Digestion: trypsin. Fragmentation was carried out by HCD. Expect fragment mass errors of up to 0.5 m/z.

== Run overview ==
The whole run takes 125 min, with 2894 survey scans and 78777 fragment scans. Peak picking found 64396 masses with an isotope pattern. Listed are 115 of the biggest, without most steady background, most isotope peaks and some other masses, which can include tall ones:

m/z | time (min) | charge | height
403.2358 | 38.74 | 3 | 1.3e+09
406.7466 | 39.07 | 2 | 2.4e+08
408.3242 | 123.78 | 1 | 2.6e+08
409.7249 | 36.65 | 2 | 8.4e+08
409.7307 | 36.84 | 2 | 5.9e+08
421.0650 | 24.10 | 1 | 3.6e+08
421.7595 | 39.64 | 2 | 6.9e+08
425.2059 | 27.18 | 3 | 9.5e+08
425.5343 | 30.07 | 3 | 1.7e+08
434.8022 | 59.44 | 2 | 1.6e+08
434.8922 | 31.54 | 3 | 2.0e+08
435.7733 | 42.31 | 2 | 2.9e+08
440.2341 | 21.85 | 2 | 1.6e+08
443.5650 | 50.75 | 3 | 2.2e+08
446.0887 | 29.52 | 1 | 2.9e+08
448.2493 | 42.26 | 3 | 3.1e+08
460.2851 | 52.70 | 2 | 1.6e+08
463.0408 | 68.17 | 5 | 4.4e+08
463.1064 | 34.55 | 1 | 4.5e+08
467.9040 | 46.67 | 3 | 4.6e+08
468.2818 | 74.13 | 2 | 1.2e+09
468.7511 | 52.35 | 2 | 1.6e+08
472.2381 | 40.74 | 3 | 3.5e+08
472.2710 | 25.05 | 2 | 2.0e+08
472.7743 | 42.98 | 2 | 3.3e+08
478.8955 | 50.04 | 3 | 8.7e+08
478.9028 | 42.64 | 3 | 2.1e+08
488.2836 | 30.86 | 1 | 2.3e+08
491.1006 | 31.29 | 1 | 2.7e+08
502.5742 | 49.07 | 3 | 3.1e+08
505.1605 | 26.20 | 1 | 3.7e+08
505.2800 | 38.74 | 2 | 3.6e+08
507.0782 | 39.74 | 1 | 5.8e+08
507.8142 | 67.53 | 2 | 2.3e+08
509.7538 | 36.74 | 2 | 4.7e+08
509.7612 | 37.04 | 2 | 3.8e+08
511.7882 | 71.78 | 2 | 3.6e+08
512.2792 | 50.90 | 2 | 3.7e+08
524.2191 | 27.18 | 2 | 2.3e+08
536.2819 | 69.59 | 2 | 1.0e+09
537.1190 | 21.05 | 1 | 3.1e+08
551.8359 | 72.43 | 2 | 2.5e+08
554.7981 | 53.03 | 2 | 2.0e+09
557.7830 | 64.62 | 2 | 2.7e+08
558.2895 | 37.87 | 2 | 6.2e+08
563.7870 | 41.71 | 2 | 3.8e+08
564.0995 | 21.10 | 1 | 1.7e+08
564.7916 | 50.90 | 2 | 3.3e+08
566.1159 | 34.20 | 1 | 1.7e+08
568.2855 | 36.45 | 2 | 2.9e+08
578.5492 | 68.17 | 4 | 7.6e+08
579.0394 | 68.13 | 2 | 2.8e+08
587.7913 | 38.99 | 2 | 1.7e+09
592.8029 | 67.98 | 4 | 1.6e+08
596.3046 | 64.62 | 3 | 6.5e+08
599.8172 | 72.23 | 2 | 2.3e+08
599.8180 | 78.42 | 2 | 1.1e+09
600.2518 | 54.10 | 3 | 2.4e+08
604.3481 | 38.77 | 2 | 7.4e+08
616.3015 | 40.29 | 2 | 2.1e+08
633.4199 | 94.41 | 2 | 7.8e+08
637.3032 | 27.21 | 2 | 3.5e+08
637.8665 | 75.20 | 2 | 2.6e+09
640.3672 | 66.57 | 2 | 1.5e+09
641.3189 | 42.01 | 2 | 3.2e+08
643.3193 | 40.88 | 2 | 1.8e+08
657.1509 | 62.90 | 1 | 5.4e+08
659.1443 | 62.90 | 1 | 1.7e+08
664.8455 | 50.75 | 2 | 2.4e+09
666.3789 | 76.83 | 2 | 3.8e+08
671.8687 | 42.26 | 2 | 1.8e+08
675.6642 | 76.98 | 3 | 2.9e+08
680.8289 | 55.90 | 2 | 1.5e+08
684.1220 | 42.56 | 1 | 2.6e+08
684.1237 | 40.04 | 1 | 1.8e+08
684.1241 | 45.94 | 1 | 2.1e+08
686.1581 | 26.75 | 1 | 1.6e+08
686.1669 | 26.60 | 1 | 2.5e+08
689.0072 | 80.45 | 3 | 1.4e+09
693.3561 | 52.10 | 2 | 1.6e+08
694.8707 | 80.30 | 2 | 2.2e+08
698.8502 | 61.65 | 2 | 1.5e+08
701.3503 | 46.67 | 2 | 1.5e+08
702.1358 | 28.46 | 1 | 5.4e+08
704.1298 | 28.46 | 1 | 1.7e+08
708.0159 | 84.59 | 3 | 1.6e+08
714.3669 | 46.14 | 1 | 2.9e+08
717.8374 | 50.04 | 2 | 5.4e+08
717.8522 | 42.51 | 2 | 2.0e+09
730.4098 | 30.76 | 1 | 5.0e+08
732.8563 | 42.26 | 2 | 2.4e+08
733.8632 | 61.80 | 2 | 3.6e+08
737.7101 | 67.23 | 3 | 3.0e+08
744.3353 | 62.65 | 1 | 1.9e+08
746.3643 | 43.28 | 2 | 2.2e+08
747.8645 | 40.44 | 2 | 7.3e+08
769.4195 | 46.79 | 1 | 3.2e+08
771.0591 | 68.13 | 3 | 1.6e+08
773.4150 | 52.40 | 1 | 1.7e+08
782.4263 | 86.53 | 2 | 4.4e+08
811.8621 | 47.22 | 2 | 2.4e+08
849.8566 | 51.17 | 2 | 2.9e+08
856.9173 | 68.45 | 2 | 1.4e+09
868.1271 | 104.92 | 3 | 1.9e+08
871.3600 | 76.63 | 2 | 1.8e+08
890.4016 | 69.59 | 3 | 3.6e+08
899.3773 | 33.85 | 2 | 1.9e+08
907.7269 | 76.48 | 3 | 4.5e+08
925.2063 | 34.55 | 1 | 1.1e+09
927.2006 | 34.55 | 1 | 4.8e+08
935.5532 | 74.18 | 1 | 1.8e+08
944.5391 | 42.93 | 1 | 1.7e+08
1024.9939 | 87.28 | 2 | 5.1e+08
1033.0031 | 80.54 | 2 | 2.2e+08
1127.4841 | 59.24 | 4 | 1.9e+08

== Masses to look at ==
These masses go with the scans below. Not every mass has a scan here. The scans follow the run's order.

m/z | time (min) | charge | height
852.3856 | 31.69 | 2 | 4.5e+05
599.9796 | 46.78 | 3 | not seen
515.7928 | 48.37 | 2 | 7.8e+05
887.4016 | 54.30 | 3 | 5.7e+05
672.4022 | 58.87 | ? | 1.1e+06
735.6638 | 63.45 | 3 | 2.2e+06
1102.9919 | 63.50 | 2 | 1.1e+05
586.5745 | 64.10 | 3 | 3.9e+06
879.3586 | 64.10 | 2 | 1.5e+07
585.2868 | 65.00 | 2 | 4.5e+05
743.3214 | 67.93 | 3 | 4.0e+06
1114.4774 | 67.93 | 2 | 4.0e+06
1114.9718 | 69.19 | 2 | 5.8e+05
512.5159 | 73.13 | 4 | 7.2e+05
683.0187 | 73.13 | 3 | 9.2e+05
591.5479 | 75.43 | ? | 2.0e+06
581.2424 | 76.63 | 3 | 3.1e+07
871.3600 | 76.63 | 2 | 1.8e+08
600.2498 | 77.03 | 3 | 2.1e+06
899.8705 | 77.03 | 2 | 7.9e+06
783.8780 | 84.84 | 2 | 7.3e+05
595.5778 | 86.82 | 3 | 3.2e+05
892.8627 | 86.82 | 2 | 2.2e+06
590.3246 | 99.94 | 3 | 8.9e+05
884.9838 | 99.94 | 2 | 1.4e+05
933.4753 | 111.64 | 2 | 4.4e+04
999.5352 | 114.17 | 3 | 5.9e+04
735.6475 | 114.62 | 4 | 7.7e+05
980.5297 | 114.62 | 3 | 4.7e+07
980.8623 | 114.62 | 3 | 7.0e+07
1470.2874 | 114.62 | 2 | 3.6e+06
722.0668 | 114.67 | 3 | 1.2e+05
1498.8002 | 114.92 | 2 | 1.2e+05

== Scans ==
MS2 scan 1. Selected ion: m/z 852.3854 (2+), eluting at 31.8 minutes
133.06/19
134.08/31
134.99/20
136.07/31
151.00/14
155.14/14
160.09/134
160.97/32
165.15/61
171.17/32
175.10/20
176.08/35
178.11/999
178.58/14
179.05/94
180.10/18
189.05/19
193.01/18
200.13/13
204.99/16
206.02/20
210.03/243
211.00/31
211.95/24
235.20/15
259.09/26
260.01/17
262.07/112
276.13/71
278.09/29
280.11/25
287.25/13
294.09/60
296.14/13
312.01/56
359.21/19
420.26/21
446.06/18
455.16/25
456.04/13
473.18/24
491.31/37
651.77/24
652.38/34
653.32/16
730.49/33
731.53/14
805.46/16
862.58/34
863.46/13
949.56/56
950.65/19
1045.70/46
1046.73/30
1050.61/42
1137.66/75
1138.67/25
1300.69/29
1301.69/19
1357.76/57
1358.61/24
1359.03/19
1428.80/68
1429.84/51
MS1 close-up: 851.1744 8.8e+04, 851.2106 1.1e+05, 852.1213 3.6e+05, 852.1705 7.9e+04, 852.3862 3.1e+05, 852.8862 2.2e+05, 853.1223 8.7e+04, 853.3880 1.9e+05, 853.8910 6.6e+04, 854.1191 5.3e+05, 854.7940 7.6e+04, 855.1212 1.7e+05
Candidates:
1. FQAGYSTSGANEAGTSR: 0.99
Ions assigned:
262.07 y2
1137.66 y12
276.13 b2
1428.80 y15
1357.76 y14
949.56 y10
1429.84 y15 iso1
1050.61 y11
491.31 y5
862.58 y9
136.07 Y immonium
1300.69 y13
259.09 b2-NH3
1138.67 y12 iso1
1358.61 y14 iso1
420.26 y4
175.10 y1
950.65 y10 iso1
1301.69 y13 iso1
863.46 y9 iso1

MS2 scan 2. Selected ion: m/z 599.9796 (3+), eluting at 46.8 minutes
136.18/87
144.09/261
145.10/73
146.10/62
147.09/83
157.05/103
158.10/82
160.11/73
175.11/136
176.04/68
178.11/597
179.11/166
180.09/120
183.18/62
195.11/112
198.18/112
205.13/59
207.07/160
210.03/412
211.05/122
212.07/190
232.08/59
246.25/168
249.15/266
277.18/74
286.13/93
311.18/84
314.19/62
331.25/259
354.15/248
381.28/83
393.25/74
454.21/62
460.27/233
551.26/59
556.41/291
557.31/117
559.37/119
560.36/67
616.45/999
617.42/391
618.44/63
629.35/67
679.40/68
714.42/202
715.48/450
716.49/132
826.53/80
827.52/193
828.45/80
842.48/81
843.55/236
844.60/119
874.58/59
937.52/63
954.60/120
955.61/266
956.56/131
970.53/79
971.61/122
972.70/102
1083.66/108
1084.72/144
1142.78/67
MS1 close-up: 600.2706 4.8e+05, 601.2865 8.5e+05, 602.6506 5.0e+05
Candidates:
1. IYNEHGIQQVGVEVGR: 0.99
Ions assigned:
616.45 y6
715.48 y7
617.42 y6 iso1
249.15 a2
955.61 b8
331.25 y3
843.55 y8
460.27 y4
714.42 b6
827.52 b7
1084.72 y10
175.11 y1
716.49 y7 iso1
956.56 b8 iso1
971.61 y9
954.60 y9-NH3
559.37 y5
844.60 y8 iso1
1083.66 b9
136.18 Y immonium
826.53 y8-NH3
828.45 b7 iso1
277.18 b2
629.35 a5
937.52 b8-H2O
314.19 y3-NH3
232.08 y2

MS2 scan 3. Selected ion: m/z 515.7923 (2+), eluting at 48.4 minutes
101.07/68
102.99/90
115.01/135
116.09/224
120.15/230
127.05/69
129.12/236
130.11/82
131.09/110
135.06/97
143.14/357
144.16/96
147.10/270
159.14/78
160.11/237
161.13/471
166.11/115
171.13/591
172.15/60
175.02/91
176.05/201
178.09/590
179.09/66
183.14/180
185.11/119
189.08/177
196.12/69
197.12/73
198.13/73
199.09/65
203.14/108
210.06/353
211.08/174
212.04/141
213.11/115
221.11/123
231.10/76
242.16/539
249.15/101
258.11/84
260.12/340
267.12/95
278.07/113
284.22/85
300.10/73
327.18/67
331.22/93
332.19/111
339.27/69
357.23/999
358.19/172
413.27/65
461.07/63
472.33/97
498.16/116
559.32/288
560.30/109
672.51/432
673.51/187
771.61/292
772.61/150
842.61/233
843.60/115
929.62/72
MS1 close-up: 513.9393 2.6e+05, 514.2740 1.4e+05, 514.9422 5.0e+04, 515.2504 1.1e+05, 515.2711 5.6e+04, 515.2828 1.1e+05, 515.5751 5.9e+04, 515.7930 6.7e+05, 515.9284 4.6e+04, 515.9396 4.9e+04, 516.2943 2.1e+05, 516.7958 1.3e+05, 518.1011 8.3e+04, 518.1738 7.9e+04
Candidates:
1. TSAVLSDPLK: 0.99
Ions assigned:
357.23 y3
171.13 b2-H2O
242.16 b3-H2O or y2-H2O
161.13 a2
672.51 y6
260.12 b3 or y2
771.61 y7
559.32 y5 or b6
147.10 y1
129.12 y1-H2O
842.61 y8
673.51 y6 iso1
189.08 b2
358.19 y3 iso1
772.61 y7 iso1
843.60 y8 iso1
472.33 y4 or b5
331.22 a4
929.62 y9
339.27 y3-H2O

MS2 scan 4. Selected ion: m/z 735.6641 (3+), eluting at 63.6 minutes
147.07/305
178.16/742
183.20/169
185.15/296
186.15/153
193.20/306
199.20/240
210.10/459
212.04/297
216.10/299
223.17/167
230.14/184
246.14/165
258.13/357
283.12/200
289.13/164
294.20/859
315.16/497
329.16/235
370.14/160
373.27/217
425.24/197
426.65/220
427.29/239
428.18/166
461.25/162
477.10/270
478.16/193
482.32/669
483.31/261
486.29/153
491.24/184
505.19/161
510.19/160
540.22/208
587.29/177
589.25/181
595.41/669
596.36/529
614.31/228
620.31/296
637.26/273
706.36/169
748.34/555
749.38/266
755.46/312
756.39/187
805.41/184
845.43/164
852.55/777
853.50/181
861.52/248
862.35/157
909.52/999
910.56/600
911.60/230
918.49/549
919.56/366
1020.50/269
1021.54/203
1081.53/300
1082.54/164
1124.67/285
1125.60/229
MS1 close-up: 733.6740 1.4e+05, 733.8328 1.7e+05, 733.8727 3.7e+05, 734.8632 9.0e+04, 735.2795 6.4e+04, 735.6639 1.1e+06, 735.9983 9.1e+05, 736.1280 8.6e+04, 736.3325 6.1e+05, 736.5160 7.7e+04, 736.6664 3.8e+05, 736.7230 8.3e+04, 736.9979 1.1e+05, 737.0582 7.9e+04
Candidates:
1. KEDSC(+57.02)QLGYSQGPC(+57.02)LGMFK: 0.99
Ions assigned:
909.52 y8
294.20 y2
852.55 y7
482.32 y4
595.41 y5
910.56 y8 iso1
748.34 b6
918.49 b8
919.56 b8 iso1
258.13 b2
755.46 y6
147.07 y1
1081.53 b9
620.31 b5
1124.67 y10
1020.50 y9-NH3
749.38 b6 iso1
483.31 y4 iso1
861.52 b7
1125.60 y10 iso1
373.27 b3
1021.54 y9-NH3 iso1
425.24 y3
756.39 y6 iso1
853.50 y7 iso1
1082.54 b9 iso1

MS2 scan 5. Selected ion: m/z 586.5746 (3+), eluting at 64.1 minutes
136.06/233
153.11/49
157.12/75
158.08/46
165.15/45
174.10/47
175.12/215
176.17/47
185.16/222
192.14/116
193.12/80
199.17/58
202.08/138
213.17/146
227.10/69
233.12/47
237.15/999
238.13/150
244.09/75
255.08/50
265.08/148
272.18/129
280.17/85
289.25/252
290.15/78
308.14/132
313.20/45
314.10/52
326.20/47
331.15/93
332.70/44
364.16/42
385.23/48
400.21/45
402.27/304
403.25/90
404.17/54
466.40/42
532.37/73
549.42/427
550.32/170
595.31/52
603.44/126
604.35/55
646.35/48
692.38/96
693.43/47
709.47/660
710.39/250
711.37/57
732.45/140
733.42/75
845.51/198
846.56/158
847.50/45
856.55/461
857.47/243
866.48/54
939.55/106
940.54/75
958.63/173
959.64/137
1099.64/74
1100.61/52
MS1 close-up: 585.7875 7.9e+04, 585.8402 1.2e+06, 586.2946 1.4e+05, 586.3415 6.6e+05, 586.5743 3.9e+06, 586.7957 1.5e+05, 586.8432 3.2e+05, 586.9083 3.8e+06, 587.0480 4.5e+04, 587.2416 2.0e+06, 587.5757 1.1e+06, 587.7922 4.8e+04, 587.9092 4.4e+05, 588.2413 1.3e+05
Candidates:
1. TYSNEC(+57.02)M(+15.99)FC(+57.02)FLNR: 0.98
Ions assigned:
237.15 a2
709.47 y5
856.55 y6
549.42 y4
402.27 y3
289.25 y2
710.39 y5 iso1
857.47 y6 iso1
136.06 Y immonium
175.12 y1
550.32 y4 iso1
265.08 b2
202.08 y3^2
272.18 y2-NH3
692.38 y5-NH3
403.25 y3 iso1
157.12 y1-H2O
532.37 y4-NH3
595.31 b5
385.23 y3-NH3
693.43 y5-NH3 iso1
466.40 b4

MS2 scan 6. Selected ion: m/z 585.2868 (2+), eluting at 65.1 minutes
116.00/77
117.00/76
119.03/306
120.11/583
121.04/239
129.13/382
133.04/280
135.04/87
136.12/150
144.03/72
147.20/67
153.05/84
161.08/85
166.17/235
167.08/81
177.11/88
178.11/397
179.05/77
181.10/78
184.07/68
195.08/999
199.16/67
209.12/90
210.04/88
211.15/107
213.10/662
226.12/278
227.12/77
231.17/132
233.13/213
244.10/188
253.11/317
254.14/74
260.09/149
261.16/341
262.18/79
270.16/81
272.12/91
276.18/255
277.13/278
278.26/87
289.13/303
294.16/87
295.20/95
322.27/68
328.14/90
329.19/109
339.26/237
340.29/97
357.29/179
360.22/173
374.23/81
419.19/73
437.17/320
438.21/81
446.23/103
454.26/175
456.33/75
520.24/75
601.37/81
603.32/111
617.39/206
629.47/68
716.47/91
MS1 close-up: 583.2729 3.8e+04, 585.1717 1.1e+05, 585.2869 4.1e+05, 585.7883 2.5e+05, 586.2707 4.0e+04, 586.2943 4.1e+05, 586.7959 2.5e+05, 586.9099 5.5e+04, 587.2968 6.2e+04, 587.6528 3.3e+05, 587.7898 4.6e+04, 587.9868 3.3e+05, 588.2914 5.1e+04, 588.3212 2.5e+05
Candidates:
1. DKLPYVC(+57.02)QF: 0.99
Ions assigned:
120.11 F immonium
226.12 b2-H2O
276.18 y2-H2O
339.26 b3-H2O
166.17 y1
617.39 b5
244.10 b2
357.29 b3
454.26 y3
136.12 Y immonium
329.19 a3
716.47 b6 or y5
294.16 y2

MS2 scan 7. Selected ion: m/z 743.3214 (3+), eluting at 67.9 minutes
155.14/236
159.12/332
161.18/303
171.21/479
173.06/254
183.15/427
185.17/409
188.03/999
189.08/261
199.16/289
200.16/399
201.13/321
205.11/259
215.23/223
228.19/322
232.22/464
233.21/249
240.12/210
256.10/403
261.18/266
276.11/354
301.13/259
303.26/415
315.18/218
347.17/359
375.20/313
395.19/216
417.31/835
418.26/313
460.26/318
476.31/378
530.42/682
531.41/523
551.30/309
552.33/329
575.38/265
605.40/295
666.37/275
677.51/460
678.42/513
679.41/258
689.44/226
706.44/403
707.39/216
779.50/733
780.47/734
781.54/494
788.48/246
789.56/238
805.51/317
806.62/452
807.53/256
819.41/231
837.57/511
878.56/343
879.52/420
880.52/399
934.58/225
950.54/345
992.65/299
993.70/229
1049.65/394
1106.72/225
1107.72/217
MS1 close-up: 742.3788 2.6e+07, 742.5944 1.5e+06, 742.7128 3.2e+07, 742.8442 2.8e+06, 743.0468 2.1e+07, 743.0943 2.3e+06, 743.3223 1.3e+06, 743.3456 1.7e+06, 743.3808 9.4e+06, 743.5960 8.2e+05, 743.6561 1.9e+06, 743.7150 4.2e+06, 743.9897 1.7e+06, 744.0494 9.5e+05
Candidates:
1. DC(+57.02)ALDEDTC(+57.02)VVIMTETNNK: 0.99
Ions assigned:
837.57 y7
303.26 y5^2
706.44 y6
1049.65 y9
476.31 y4
347.17 b3
276.11 b2
950.54 y8
460.26 b4
375.20 y3
605.40 y5
261.18 y2
819.41 b7 or y7-H2O
689.44 y6-NH3
707.39 y6 iso1

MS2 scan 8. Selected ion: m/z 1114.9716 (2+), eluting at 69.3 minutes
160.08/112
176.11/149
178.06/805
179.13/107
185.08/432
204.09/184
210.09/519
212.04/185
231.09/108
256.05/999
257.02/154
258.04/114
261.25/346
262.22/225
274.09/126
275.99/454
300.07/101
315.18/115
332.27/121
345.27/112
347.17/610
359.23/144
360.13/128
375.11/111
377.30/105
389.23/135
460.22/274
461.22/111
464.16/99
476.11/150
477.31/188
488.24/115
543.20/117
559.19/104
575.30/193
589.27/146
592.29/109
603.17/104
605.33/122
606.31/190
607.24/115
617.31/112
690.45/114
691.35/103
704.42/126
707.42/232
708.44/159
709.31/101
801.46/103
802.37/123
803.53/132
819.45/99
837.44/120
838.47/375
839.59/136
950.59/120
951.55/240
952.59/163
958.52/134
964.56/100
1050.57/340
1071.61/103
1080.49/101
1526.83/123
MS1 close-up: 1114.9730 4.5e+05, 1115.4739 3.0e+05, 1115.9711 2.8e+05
Candidates:
1. DC(+57.02)ALDEDTC(+57.02)VVIMTETN(+0.98)NK: 0.45
2. DC(+57.02)ALDEDTC(+57.02)VVIMTETNN(+0.98)K: 0.45
The fragments leave the site open.
Ions assigned (first sequence):
347.17 b3
275.99 b2
838.47 y7
261.25 y2
1050.57 y9
460.22 b4
951.55 y8
707.42 y6
575.30 b5
606.31 y5
477.31 y4
952.59 y8 iso1
589.27 y5-NH3
359.23 y3-NH3
839.59 y7 iso1
704.42 b6
690.45 y6-NH3
461.22 b4 iso1
1080.49 b9
819.45 b7

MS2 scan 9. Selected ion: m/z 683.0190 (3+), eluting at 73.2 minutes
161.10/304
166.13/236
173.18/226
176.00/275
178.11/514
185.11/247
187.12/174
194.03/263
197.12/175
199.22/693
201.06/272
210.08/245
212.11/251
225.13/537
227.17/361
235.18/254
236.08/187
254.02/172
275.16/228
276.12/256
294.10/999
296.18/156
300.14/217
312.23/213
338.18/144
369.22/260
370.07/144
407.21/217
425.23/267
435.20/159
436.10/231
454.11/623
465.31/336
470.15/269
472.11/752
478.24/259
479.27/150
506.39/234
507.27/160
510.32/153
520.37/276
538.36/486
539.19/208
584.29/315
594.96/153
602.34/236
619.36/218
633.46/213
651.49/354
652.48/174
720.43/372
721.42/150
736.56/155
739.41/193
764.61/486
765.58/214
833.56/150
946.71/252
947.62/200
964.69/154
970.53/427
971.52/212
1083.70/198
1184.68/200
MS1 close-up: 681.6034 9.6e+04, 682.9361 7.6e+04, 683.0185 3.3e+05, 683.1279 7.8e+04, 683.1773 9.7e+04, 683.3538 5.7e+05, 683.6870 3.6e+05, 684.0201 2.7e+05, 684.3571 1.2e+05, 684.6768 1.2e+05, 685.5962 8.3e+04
Candidates:
1. LLSHSLLVTLAC(+57.02)HHPSDF: 0.99
Ions assigned:
199.22 a2
538.36 b5
764.61 b7
970.53 y8
227.17 b2
651.49 b6
465.31 y4
520.37 b5-H2O
946.71 b9-H2O
602.34 y5
166.13 y1
765.58 b7 iso1
633.46 b6-H2O or y11-H2O^2
971.52 y8 iso1
539.19 b5 iso1
1184.68 y10
1083.70 y9
739.41 y6
652.48 b6 iso1
736.56 a7
964.69 b9

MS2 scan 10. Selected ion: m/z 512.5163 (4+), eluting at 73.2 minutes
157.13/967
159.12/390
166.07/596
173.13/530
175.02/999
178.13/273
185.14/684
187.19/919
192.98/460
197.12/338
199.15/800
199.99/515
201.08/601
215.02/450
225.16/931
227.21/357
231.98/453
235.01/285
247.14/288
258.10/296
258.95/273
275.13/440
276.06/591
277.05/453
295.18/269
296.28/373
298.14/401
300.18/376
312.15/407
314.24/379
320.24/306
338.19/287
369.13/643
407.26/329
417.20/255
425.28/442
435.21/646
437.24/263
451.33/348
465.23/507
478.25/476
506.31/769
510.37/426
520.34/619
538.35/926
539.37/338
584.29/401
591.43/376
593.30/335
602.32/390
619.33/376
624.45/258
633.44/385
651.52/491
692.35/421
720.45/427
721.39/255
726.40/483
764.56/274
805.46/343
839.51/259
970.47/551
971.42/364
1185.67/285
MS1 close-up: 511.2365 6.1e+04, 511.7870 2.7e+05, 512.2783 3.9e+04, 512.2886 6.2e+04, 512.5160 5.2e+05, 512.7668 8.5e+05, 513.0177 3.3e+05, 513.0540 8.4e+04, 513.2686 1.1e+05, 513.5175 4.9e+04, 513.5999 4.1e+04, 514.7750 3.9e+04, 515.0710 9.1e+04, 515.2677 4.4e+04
Same neutral mass as scan 9, at another charge and at about the same time. Shared peaks include that scan's b2, b5, b6, b7, y1, y4, y5 and y8.
Candidates:
1. LLSHSLLVTLAC(+57.02)HHPSDF: 0.99
Ions assigned:
538.35 b5
199.15 a2
520.34 b5-H2O
166.07 y1
970.47 y8
465.23 y4
651.52 b6
602.32 y5
633.44 b6-H2O or y11-H2O^2
314.24 b3
296.28 b3-H2O
971.42 y8 iso1
227.21 b2
451.33 b4
764.56 b7

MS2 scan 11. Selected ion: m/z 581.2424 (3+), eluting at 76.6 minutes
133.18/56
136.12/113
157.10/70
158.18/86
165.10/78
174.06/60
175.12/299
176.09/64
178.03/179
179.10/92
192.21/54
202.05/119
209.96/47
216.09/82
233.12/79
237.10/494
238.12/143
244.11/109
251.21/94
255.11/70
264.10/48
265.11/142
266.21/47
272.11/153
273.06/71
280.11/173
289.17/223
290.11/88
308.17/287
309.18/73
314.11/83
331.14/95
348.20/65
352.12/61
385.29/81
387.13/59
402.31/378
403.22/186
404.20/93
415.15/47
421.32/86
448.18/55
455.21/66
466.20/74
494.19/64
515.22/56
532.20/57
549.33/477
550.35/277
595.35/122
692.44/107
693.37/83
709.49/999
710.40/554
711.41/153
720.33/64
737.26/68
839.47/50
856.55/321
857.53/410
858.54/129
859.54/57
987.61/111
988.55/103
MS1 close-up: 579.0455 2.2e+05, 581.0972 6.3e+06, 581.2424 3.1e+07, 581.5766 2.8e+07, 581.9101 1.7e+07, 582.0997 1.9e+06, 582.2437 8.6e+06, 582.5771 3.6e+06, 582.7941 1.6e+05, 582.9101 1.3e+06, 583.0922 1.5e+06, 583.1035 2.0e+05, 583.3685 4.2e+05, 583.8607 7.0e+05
Against scan 5, this peptide measures about 16.00 Da lighter. Shared peaks include scan 5's b4, b5, y1, y2, y3, y4, y5 and y6.
Candidates:
1. TYSNEC(+57.02)MFC(+57.02)FLNR: 0.99
Ions assigned:
709.49 y5
710.40 y5 iso1
237.10 a2
549.33 y4
402.31 y3
856.55 y6
175.12 y1
289.17 y2
272.11 y2-NH3
265.11 b2
595.35 b5
136.12 Y immonium
987.61 y7
692.44 y5-NH3
158.18 y1-NH3
385.29 y3-NH3
466.20 b4
157.10 y1-H2O
737.26 b6-H2O
352.12 b3
448.18 b4-H2O
839.47 y6-NH3

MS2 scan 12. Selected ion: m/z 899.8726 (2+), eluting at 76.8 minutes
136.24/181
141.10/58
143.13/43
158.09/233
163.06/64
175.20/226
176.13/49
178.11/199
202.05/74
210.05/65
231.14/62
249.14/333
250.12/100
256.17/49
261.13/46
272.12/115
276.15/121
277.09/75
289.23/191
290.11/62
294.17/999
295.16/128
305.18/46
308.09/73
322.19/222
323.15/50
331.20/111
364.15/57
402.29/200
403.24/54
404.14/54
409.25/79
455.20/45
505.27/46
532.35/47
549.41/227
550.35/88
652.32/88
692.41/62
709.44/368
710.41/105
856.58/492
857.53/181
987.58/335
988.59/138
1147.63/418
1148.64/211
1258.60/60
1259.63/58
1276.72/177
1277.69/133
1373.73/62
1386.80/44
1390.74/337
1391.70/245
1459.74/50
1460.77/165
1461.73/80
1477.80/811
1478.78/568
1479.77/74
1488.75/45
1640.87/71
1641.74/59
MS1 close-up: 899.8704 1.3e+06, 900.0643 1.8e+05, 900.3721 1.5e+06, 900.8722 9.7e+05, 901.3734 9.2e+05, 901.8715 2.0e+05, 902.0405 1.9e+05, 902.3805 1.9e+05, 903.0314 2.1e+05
Relative to scan 11, this peptide measures about 57.03 Da heavier. Recurring here: scan 11's y1, y2, y3, y4, y5, y6 and y7. Moved by the same mass: that scan's b2 to 322.19, b3 to 409.25, b5 to 652.32.
Candidates:
1. (+57.02)-TYSNEC(+57.02)MFC(+57.02)FLNR: 0.65
Ions assigned:
294.17 a2
1477.80 y11
1478.78 y11 iso1
856.58 y6
1147.63 y8
709.44 y5
1390.74 y10
987.58 y7
1391.70 y10 iso1
549.41 y4
175.20 y1
322.19 b2
1148.64 y8 iso1
402.29 y3
289.23 y2
857.53 y6 iso1
136.24 Y immonium
1276.72 y9
1460.77 y11-NH3
988.59 y7 iso1
1277.69 y9 iso1
710.41 y5 iso1
652.32 b5
550.35 y4 iso1
1461.73 y11-NH3 iso1
409.25 b3
1640.87 y12
1373.73 y10-NH3
692.41 y5-NH3
1258.60 y9-H2O
1641.74 y12 iso1
403.24 y3 iso1
1459.74 y11-H2O
532.35 y4-NH3
505.27 b4-H2O
305.18 b2-NH3

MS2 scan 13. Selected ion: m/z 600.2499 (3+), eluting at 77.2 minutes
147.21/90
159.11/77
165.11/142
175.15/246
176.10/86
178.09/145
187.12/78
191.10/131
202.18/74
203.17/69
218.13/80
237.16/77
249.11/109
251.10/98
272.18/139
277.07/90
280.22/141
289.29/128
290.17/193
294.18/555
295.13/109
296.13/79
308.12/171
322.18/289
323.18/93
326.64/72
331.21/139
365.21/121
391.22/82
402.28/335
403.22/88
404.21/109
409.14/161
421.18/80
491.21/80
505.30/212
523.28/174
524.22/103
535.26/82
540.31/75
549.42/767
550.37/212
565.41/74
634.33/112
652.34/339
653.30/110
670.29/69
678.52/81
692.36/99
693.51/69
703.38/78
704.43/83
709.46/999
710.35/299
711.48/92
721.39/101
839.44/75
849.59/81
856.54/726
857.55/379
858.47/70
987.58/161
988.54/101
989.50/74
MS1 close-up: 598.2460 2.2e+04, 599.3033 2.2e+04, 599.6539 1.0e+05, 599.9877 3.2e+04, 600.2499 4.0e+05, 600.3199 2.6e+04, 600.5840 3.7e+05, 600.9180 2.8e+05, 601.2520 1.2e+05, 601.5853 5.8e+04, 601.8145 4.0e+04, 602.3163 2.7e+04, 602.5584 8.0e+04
Relative to scan 11, the neutral mass is about 57.02 Da heavier. Shared peaks include that scan's y1, y2, y3, y4, y5, y6 and y7. Shifted by that mass: scan 11's b2 to 322.18, b3 to 409.14, b4 to 523.28, b5 to 652.34.
Candidates:
1. (+57.02)-TYSNEC(+57.02)MFC(+57.02)FLNR: 0.75
Ions assigned:
709.46 y5
549.42 y4
856.54 y6
294.18 a2
857.55 y6 iso1
652.34 b5
402.28 y3
710.35 y5 iso1
322.18 b2
175.15 y1
550.37 y4 iso1
505.30 b4-H2O
523.28 b4
409.14 b3
987.58 y7
272.18 y2-NH3
289.29 y2
634.33 b5-H2O
653.30 b5 iso1
988.54 y7 iso1
692.36 y5-NH3
403.22 y3 iso1
391.22 b3-H2O
159.11 b1
839.44 y6-NH3
565.41 y8-H2O^2

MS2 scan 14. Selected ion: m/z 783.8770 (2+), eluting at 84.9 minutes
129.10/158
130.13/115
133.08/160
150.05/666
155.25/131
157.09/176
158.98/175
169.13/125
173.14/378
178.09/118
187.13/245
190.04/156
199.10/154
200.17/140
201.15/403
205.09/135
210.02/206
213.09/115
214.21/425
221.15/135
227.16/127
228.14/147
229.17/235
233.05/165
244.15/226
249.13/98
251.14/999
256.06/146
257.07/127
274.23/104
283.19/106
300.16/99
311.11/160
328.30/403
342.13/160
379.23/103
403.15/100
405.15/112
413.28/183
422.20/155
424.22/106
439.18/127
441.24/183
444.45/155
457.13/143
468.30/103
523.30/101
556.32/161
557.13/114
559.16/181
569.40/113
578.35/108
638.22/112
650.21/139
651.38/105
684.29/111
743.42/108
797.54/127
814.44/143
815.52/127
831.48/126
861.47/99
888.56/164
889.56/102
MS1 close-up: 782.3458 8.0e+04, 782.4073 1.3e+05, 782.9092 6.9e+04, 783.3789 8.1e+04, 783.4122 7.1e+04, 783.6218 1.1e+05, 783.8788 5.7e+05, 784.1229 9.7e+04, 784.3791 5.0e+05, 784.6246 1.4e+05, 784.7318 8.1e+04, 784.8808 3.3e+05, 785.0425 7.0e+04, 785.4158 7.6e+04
Candidates:
1. VNNLDQFGESIVTM: 0.99
Ions assigned:
251.14 y2
150.05 y1
214.21 b2
328.30 b3
413.28 a4
441.24 b4
888.56 b8
556.32 b5
311.11 b3-NH3
814.44 b7-NH3
831.48 b7
684.29 b6
424.22 b4-NH3
889.56 b8 iso1
300.16 a3

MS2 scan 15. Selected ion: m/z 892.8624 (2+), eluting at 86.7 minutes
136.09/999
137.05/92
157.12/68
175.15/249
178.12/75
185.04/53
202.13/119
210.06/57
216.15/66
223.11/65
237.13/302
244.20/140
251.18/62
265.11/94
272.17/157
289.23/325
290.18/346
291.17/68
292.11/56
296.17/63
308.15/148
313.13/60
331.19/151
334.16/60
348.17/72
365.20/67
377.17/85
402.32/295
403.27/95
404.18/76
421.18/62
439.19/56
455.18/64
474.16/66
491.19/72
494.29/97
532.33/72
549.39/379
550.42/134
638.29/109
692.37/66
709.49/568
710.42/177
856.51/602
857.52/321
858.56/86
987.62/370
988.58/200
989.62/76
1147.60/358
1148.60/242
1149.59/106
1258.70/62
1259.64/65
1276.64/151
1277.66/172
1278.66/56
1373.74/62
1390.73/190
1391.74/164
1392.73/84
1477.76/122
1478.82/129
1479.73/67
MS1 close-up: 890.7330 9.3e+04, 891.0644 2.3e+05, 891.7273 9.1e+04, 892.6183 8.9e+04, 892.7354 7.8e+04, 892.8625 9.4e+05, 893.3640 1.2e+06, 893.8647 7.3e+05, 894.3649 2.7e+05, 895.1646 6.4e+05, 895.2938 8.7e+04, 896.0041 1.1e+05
Compared with scan 11, the neutral mass is about 43.00 Da heavier. Recurring here: that scan's y1, y2, y3, y4, y5, y6 and y7. Moved by the same mass: that scan's b2 to 308.15, b5 to 638.29.
Candidates:
1. (+43.01)-TYSNEC(+57.02)MFC(+57.02)FLNR: 0.85
Ions assigned:
136.09 Y immonium
856.51 y6
709.49 y5
549.39 y4
987.62 y7
1147.60 y8
290.18 b2-H2O
289.23 y2
857.52 y6 iso1
402.32 y3
175.15 y1
1148.60 y8 iso1
988.58 y7 iso1
1390.73 y10
710.42 y5 iso1
1391.74 y10 iso1
272.17 y2-NH3
1276.64 y9
308.15 b2
550.42 y4 iso1
1477.76 y11
638.29 b5
494.29 y7^2
403.27 y3 iso1
377.17 b3-H2O
491.19 b4-H2O
532.33 y4-NH3
157.12 y1-H2O
692.37 y5-NH3
1259.64 y9-NH3
1258.70 y9-H2O
1373.74 y10-NH3

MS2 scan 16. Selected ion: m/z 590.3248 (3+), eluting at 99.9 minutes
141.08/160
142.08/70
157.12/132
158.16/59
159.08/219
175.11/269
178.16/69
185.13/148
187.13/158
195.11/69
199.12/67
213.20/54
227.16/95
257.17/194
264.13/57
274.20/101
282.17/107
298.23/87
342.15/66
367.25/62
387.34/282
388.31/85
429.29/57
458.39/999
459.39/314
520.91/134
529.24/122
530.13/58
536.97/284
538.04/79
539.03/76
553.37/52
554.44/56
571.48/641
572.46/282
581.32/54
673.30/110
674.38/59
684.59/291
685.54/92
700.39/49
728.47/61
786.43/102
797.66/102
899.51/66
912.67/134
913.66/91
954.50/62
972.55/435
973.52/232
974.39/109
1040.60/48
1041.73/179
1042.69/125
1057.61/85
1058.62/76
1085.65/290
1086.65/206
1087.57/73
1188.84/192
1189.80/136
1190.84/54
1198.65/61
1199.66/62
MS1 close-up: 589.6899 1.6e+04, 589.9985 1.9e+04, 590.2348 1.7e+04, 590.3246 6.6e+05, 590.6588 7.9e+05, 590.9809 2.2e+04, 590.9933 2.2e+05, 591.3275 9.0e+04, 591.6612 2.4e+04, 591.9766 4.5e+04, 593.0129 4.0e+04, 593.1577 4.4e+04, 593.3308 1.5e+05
Candidates:
1. GELSGHFEDLLLAIVR: 0.99
Ions assigned:
458.39 y4
571.48 y5
972.55 b9
459.39 y4 iso1
684.59 y6
1085.65 b10
572.46 y5 iso1
387.34 y3
175.11 y1
973.52 b9 iso1
159.08 a2
1086.65 b10 iso1
257.17 y2-NH3
1188.84 y10
1041.73 y9
187.13 b2
1189.80 y10 iso1
912.67 y8
157.12 y1-H2O
1042.69 y9 iso1
282.17 b3-H2O or b6-H2O^2
797.66 y7
274.20 y2
685.54 y6 iso1
913.66 y8 iso1
388.31 y3 iso1
954.50 b9-H2O
1198.65 b11
728.47 b7
429.29 b8^2
554.44 y5-NH3
581.32 b6
700.39 a7

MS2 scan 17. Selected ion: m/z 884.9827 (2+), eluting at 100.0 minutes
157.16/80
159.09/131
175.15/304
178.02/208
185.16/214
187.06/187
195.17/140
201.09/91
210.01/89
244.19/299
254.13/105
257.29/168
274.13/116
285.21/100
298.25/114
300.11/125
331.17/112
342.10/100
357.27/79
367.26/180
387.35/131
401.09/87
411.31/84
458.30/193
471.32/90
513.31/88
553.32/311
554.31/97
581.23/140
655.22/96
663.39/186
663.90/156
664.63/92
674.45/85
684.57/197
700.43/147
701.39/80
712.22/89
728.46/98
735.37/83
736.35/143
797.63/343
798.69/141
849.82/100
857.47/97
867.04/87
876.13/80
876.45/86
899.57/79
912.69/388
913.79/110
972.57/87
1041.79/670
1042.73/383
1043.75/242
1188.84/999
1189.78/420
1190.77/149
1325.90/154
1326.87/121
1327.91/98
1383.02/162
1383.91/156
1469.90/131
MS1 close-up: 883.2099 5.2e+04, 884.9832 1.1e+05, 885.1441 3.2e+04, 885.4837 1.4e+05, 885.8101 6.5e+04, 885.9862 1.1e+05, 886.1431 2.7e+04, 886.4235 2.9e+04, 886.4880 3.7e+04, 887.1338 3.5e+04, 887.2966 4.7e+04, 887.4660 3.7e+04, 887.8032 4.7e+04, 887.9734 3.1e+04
The same neutral mass as scan 16, in a different charge state and at about the same time. Shared peaks include scan 16's y1, y2, y4, y6, y7, y8, y9 and y10.
Candidates:
1. GELSGHFEDLLLAIVR: 0.99
Ions assigned:
1188.84 y10
1041.79 y9
1189.78 y10 iso1
912.69 y8
1042.73 y9 iso1
797.63 y7
553.32 a6 or y5-H2O
175.15 y1
684.57 y6
458.30 y4
187.06 b2
663.39 y11^2
257.29 y2-NH3
1383.02 y12
1383.91 y12 iso1
1325.90 y11
700.43 a7
798.69 y7 iso1
581.23 b6
159.09 a2
1469.90 y13
387.35 y3 or b4
300.11 b3
1326.87 y11 iso1
274.13 y2
913.79 y8 iso1
728.46 b7
857.47 b8
972.57 b9
157.16 y1-H2O
876.13 precursor-H2O^2

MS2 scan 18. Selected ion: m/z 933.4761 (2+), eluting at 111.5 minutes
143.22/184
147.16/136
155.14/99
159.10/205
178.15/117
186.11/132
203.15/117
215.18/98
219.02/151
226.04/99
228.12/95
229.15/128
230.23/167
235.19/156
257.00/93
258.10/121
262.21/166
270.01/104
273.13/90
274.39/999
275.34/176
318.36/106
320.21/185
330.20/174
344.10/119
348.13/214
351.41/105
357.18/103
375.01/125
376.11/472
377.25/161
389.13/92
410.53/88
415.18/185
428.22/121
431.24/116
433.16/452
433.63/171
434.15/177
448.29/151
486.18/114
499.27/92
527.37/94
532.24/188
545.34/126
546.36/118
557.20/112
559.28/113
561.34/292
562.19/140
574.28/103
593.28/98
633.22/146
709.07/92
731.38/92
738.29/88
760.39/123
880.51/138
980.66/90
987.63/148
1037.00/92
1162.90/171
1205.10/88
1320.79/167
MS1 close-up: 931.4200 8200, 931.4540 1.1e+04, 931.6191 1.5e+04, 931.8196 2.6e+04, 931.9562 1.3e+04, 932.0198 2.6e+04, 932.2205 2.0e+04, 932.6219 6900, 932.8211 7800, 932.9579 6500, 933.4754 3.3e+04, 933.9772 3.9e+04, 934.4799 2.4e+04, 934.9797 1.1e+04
Candidates:
1. (+42.01)-ADFGISAGQFVAVIWDK: 0.99
Ions assigned:
376.11 b3
433.16 b4
561.34 y4
348.13 a3
159.10 W immonium
415.18 b4-H2O
1162.90 y10
1320.79 y12
262.21 y2
377.25 b3 iso1
448.29 y3
633.22 b6
562.19 y4 iso1
147.16 y1
229.15 b2
431.24 y3-NH3
731.38 y6

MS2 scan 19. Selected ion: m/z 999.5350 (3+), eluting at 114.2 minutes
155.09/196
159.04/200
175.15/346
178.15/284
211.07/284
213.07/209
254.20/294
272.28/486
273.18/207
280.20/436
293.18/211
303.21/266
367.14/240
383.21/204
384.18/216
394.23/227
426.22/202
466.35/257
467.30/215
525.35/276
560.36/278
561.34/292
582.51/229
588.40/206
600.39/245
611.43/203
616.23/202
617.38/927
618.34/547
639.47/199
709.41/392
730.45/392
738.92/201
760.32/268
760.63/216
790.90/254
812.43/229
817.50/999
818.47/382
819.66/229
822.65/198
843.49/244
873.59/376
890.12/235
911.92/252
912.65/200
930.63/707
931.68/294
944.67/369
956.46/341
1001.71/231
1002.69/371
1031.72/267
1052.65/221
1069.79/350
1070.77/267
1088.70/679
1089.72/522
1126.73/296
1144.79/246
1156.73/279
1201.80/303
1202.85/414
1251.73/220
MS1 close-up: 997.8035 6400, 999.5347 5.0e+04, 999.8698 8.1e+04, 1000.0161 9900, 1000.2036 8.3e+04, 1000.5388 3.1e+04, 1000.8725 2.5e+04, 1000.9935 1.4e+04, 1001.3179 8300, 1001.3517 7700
Candidates:
1. SGESPTANVLLSPLSVATALSALSLGAE(+57.02)QR: 0.70
Ions assigned:
817.50 y7
617.38 y5
930.63 y8
1088.70 y10
1089.72 y10 iso1
730.45 y6
818.47 y7 iso1
1069.79 b11
175.15 y1
956.46 b10
1201.80 y11
931.68 y8 iso1
1156.73 b12
560.36 y4
1070.77 b11 iso1
303.21 y2
600.39 y5-NH3
843.49 b9
1001.71 y9
812.43 b17^2
1052.65 b11-NH3

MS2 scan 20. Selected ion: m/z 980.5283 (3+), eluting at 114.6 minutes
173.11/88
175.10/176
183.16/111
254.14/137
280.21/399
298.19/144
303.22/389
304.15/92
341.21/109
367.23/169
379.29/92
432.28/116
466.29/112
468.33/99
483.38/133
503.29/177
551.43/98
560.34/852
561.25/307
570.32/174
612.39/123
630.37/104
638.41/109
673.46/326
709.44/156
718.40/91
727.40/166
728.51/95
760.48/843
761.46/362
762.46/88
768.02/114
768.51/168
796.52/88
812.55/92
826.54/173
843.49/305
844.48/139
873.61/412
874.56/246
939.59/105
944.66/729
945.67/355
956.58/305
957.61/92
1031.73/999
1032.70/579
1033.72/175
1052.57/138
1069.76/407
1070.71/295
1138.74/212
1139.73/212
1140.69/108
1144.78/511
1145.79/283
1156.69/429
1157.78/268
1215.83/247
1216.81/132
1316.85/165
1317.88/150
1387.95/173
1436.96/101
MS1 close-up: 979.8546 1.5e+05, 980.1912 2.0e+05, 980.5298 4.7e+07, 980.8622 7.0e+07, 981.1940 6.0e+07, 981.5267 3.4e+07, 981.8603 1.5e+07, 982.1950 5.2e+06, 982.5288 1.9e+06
Candidates:
1. SGESPTANVLLSPLSVATALSALSLGAEQR: 0.99
Ions assigned:
1031.73 y10
560.34 y5
760.48 y7
944.66 y9
1032.70 y10 iso1
1144.78 y11
1156.69 b12
873.61 y8
1069.76 b11
303.22 y2
761.46 y7 iso1
945.67 y9 iso1
673.46 y6
561.25 y5 iso1
843.49 b9
956.58 b10
1070.71 b11 iso1
1145.79 y11 iso1
1157.78 b12 iso1
1215.83 y12
874.56 y8 iso1
1139.73 b12-NH3
1138.74 b12-H2O
503.29 y4
175.10 y1
826.54 b9-NH3
1387.95 y14
727.40 b8-NH3 or b15^2
1316.85 y13
1317.88 y13 iso1
844.48 b9 iso1
1052.57 b11-NH3
1216.81 y12 iso1
612.39 b7-H2O
432.28 y3
768.02 b16-H2O^2
1140.69 b12-NH3 iso1
939.59 b10-NH3
630.37 b7
957.61 b10 iso1
812.55 b17^2

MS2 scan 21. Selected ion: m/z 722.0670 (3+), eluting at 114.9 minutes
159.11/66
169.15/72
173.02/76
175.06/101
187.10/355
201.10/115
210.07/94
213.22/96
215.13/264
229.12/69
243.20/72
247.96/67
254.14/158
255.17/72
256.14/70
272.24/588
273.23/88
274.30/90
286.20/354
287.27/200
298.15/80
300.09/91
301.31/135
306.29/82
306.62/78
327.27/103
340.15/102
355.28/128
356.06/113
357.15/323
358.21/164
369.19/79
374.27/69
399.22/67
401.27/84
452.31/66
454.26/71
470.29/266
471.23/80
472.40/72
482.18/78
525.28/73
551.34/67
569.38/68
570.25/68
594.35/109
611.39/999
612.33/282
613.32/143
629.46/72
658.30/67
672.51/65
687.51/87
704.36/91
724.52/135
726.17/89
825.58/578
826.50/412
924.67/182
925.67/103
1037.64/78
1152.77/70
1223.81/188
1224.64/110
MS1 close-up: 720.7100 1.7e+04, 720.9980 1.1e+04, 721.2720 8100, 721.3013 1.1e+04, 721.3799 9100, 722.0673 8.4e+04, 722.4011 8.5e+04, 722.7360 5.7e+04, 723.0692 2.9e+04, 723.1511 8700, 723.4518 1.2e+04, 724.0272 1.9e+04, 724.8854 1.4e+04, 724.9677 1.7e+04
Candidates:
1. DVAAIVGDSIADLVTLPLEPR: 0.99
Ions assigned:
611.39 y5
272.24 y2
825.58 y7
187.10 a2
286.20 b3
357.15 b4
612.33 y5 iso1
470.29 b5
215.13 b2
1223.81 y11
924.67 y8
254.14 y2-H2O
724.52 y6
201.10 y3^2
1224.64 y11 iso1
594.35 y5-NH3
925.67 y8 iso1
175.06 y1
401.27 y3
306.29 y5^2
1037.64 y9
1152.77 y10
569.38 b6
551.34 b6-H2O
452.31 b5-H2O

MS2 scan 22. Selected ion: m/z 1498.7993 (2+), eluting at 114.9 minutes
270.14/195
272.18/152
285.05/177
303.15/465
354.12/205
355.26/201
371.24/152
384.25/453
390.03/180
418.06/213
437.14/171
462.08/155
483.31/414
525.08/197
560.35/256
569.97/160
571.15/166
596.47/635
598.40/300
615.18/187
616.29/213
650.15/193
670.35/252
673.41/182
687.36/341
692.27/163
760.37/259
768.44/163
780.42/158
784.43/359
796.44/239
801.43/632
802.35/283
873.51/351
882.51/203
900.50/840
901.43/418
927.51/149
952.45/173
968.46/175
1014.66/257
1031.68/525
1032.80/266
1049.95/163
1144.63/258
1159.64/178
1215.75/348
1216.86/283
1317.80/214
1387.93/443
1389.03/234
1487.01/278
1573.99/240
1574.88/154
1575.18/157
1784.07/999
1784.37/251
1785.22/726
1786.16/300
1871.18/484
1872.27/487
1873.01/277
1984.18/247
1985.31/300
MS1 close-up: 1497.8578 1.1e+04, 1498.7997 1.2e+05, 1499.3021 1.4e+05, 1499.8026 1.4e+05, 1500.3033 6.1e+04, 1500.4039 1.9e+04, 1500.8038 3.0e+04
Compared with scan 20, the neutral mass is about 57.02 Da heavier. Shared peaks include scan 20's y5, y6, y7, y8, y10, y11, y12 and y14. Shifted by that mass: that scan's b7 to 687.36, b9 to 900.50.
Candidates:
1. (+57.02)-SGESPTANVLLSPLSVATALSALSLGAEQR: 0.55
2. SGE(+57.02)SPTANVLLSPLSVATALSALSLGAEQR: 0.10
The fragments leave the site open.
Ions assigned (first sequence):
1784.07 y18
900.50 b9
801.43 b8
1031.68 y10
1872.27 y19 iso1
1871.18 y19
303.15 a3 or y2
1387.93 y14
901.43 b9 iso1
784.43 b8-NH3
873.51 y8
1215.75 y12
687.36 b7
1985.31 y20 iso1
598.40 b6-H2O
1216.86 y12 iso1
802.35 b8 iso1
1487.01 y15
1032.80 y10 iso1
760.37 y7
1144.63 y11
1014.66 y10-NH3
560.35 y5
670.35 b7-NH3
1984.18 y20
1573.99 y16
1389.03 y14 iso1
616.29 b6
882.51 b9-H2O
673.41 y6
1574.88 y16 iso1

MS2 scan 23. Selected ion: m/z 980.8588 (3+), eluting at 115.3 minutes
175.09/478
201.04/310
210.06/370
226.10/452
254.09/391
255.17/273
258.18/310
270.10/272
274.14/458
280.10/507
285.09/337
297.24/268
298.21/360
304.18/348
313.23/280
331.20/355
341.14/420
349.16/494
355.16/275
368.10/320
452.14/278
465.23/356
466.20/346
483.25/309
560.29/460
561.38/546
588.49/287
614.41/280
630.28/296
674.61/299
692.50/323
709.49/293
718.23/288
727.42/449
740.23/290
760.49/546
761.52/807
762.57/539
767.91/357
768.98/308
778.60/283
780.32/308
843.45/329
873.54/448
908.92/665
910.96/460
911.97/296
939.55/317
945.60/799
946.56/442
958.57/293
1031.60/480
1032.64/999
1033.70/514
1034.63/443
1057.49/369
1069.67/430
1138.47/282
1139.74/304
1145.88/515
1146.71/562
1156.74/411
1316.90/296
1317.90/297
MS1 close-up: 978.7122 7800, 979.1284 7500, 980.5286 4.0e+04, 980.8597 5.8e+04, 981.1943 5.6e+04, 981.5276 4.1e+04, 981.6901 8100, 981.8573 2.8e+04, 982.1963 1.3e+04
Relative to scan 20, this peptide measures about 0.99 Da heavier. Shared peaks include that scan's b7, b9, b11 and y1.
Candidates:
1. SGESPTANVLLSPLSVATALSALSLGAEQ(+0.98)R: 0.75
2. SGESPTANVLLSPLSVATALSALSLGAEQR at M+1: 0.10
A deamidated peptide is hard to tell from a heavier isotope of the unmodified one.
Ions assigned (first sequence):
1032.64 y10
761.52 y7
945.60 y9
561.38 y5
1033.70 y10 iso1
175.09 y1
274.14 b3
727.42 b15^2 or b8-NH3
946.56 y9 iso1
1069.67 b11
304.18 y2
843.45 b9
674.61 y6
1317.90 y13
630.28 b7

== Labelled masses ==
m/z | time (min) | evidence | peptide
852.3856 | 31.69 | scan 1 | FQAGYSTSGANEAGTSR
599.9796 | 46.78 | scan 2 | IYNEHGIQQVGVEVGR
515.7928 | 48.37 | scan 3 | TSAVLSDPLK
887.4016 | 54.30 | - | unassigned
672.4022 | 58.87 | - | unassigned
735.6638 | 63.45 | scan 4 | KEDSC(+57.02)QLGYSQGPC(+57.02)LGMFK
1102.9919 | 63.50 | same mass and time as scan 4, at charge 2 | KEDSC(+57.02)QLGYSQGPC(+57.02)LGMFK
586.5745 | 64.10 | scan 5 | TYSNEC(+57.02)M(+15.99)FC(+57.02)FLNR
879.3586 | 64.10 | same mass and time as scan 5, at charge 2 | TYSNEC(+57.02)M(+15.99)FC(+57.02)FLNR
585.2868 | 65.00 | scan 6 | DKLPYVC(+57.02)QF
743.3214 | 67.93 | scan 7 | DC(+57.02)ALDEDTC(+57.02)VVIMTETNNK
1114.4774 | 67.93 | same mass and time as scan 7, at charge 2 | DC(+57.02)ALDEDTC(+57.02)VVIMTETNNK
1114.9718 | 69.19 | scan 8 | DC(+57.02)ALDEDTC(+57.02)VVIMTETN(+0.98)NK (site uncertain)
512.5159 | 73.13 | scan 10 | LLSHSLLVTLAC(+57.02)HHPSDF
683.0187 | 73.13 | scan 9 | LLSHSLLVTLAC(+57.02)HHPSDF
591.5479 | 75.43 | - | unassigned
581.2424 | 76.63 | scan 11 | TYSNEC(+57.02)MFC(+57.02)FLNR
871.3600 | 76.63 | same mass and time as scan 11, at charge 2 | TYSNEC(+57.02)MFC(+57.02)FLNR
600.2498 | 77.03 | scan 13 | (+57.02)-TYSNEC(+57.02)MFC(+57.02)FLNR (uncertain)
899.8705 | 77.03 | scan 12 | (+57.02)-TYSNEC(+57.02)MFC(+57.02)FLNR (uncertain)
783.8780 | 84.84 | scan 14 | VNNLDQFGESIVTM
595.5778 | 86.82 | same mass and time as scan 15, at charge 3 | (+43.01)-TYSNEC(+57.02)MFC(+57.02)FLNR
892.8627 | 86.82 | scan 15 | (+43.01)-TYSNEC(+57.02)MFC(+57.02)FLNR
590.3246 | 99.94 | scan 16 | GELSGHFEDLLLAIVR
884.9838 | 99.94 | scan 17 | GELSGHFEDLLLAIVR
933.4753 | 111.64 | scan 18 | (+42.01)-ADFGISAGQFVAVIWDK
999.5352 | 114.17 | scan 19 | SGESPTANVLLSPLSVATALSALSLGAE(+57.02)QR (uncertain)
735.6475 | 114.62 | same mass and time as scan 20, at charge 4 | SGESPTANVLLSPLSVATALSALSLGAEQR
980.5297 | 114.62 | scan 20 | SGESPTANVLLSPLSVATALSALSLGAEQR
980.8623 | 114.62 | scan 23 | SGESPTANVLLSPLSVATALSALSLGAEQ(+0.98)R (uncertain)
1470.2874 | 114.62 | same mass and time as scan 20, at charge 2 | SGESPTANVLLSPLSVATALSALSLGAEQR
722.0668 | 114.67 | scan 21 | DVAAIVGDSIADLVTLPLEPR
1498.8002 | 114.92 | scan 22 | (+57.02)-SGESPTANVLLSPLSVATALSALSLGAEQR (uncertain)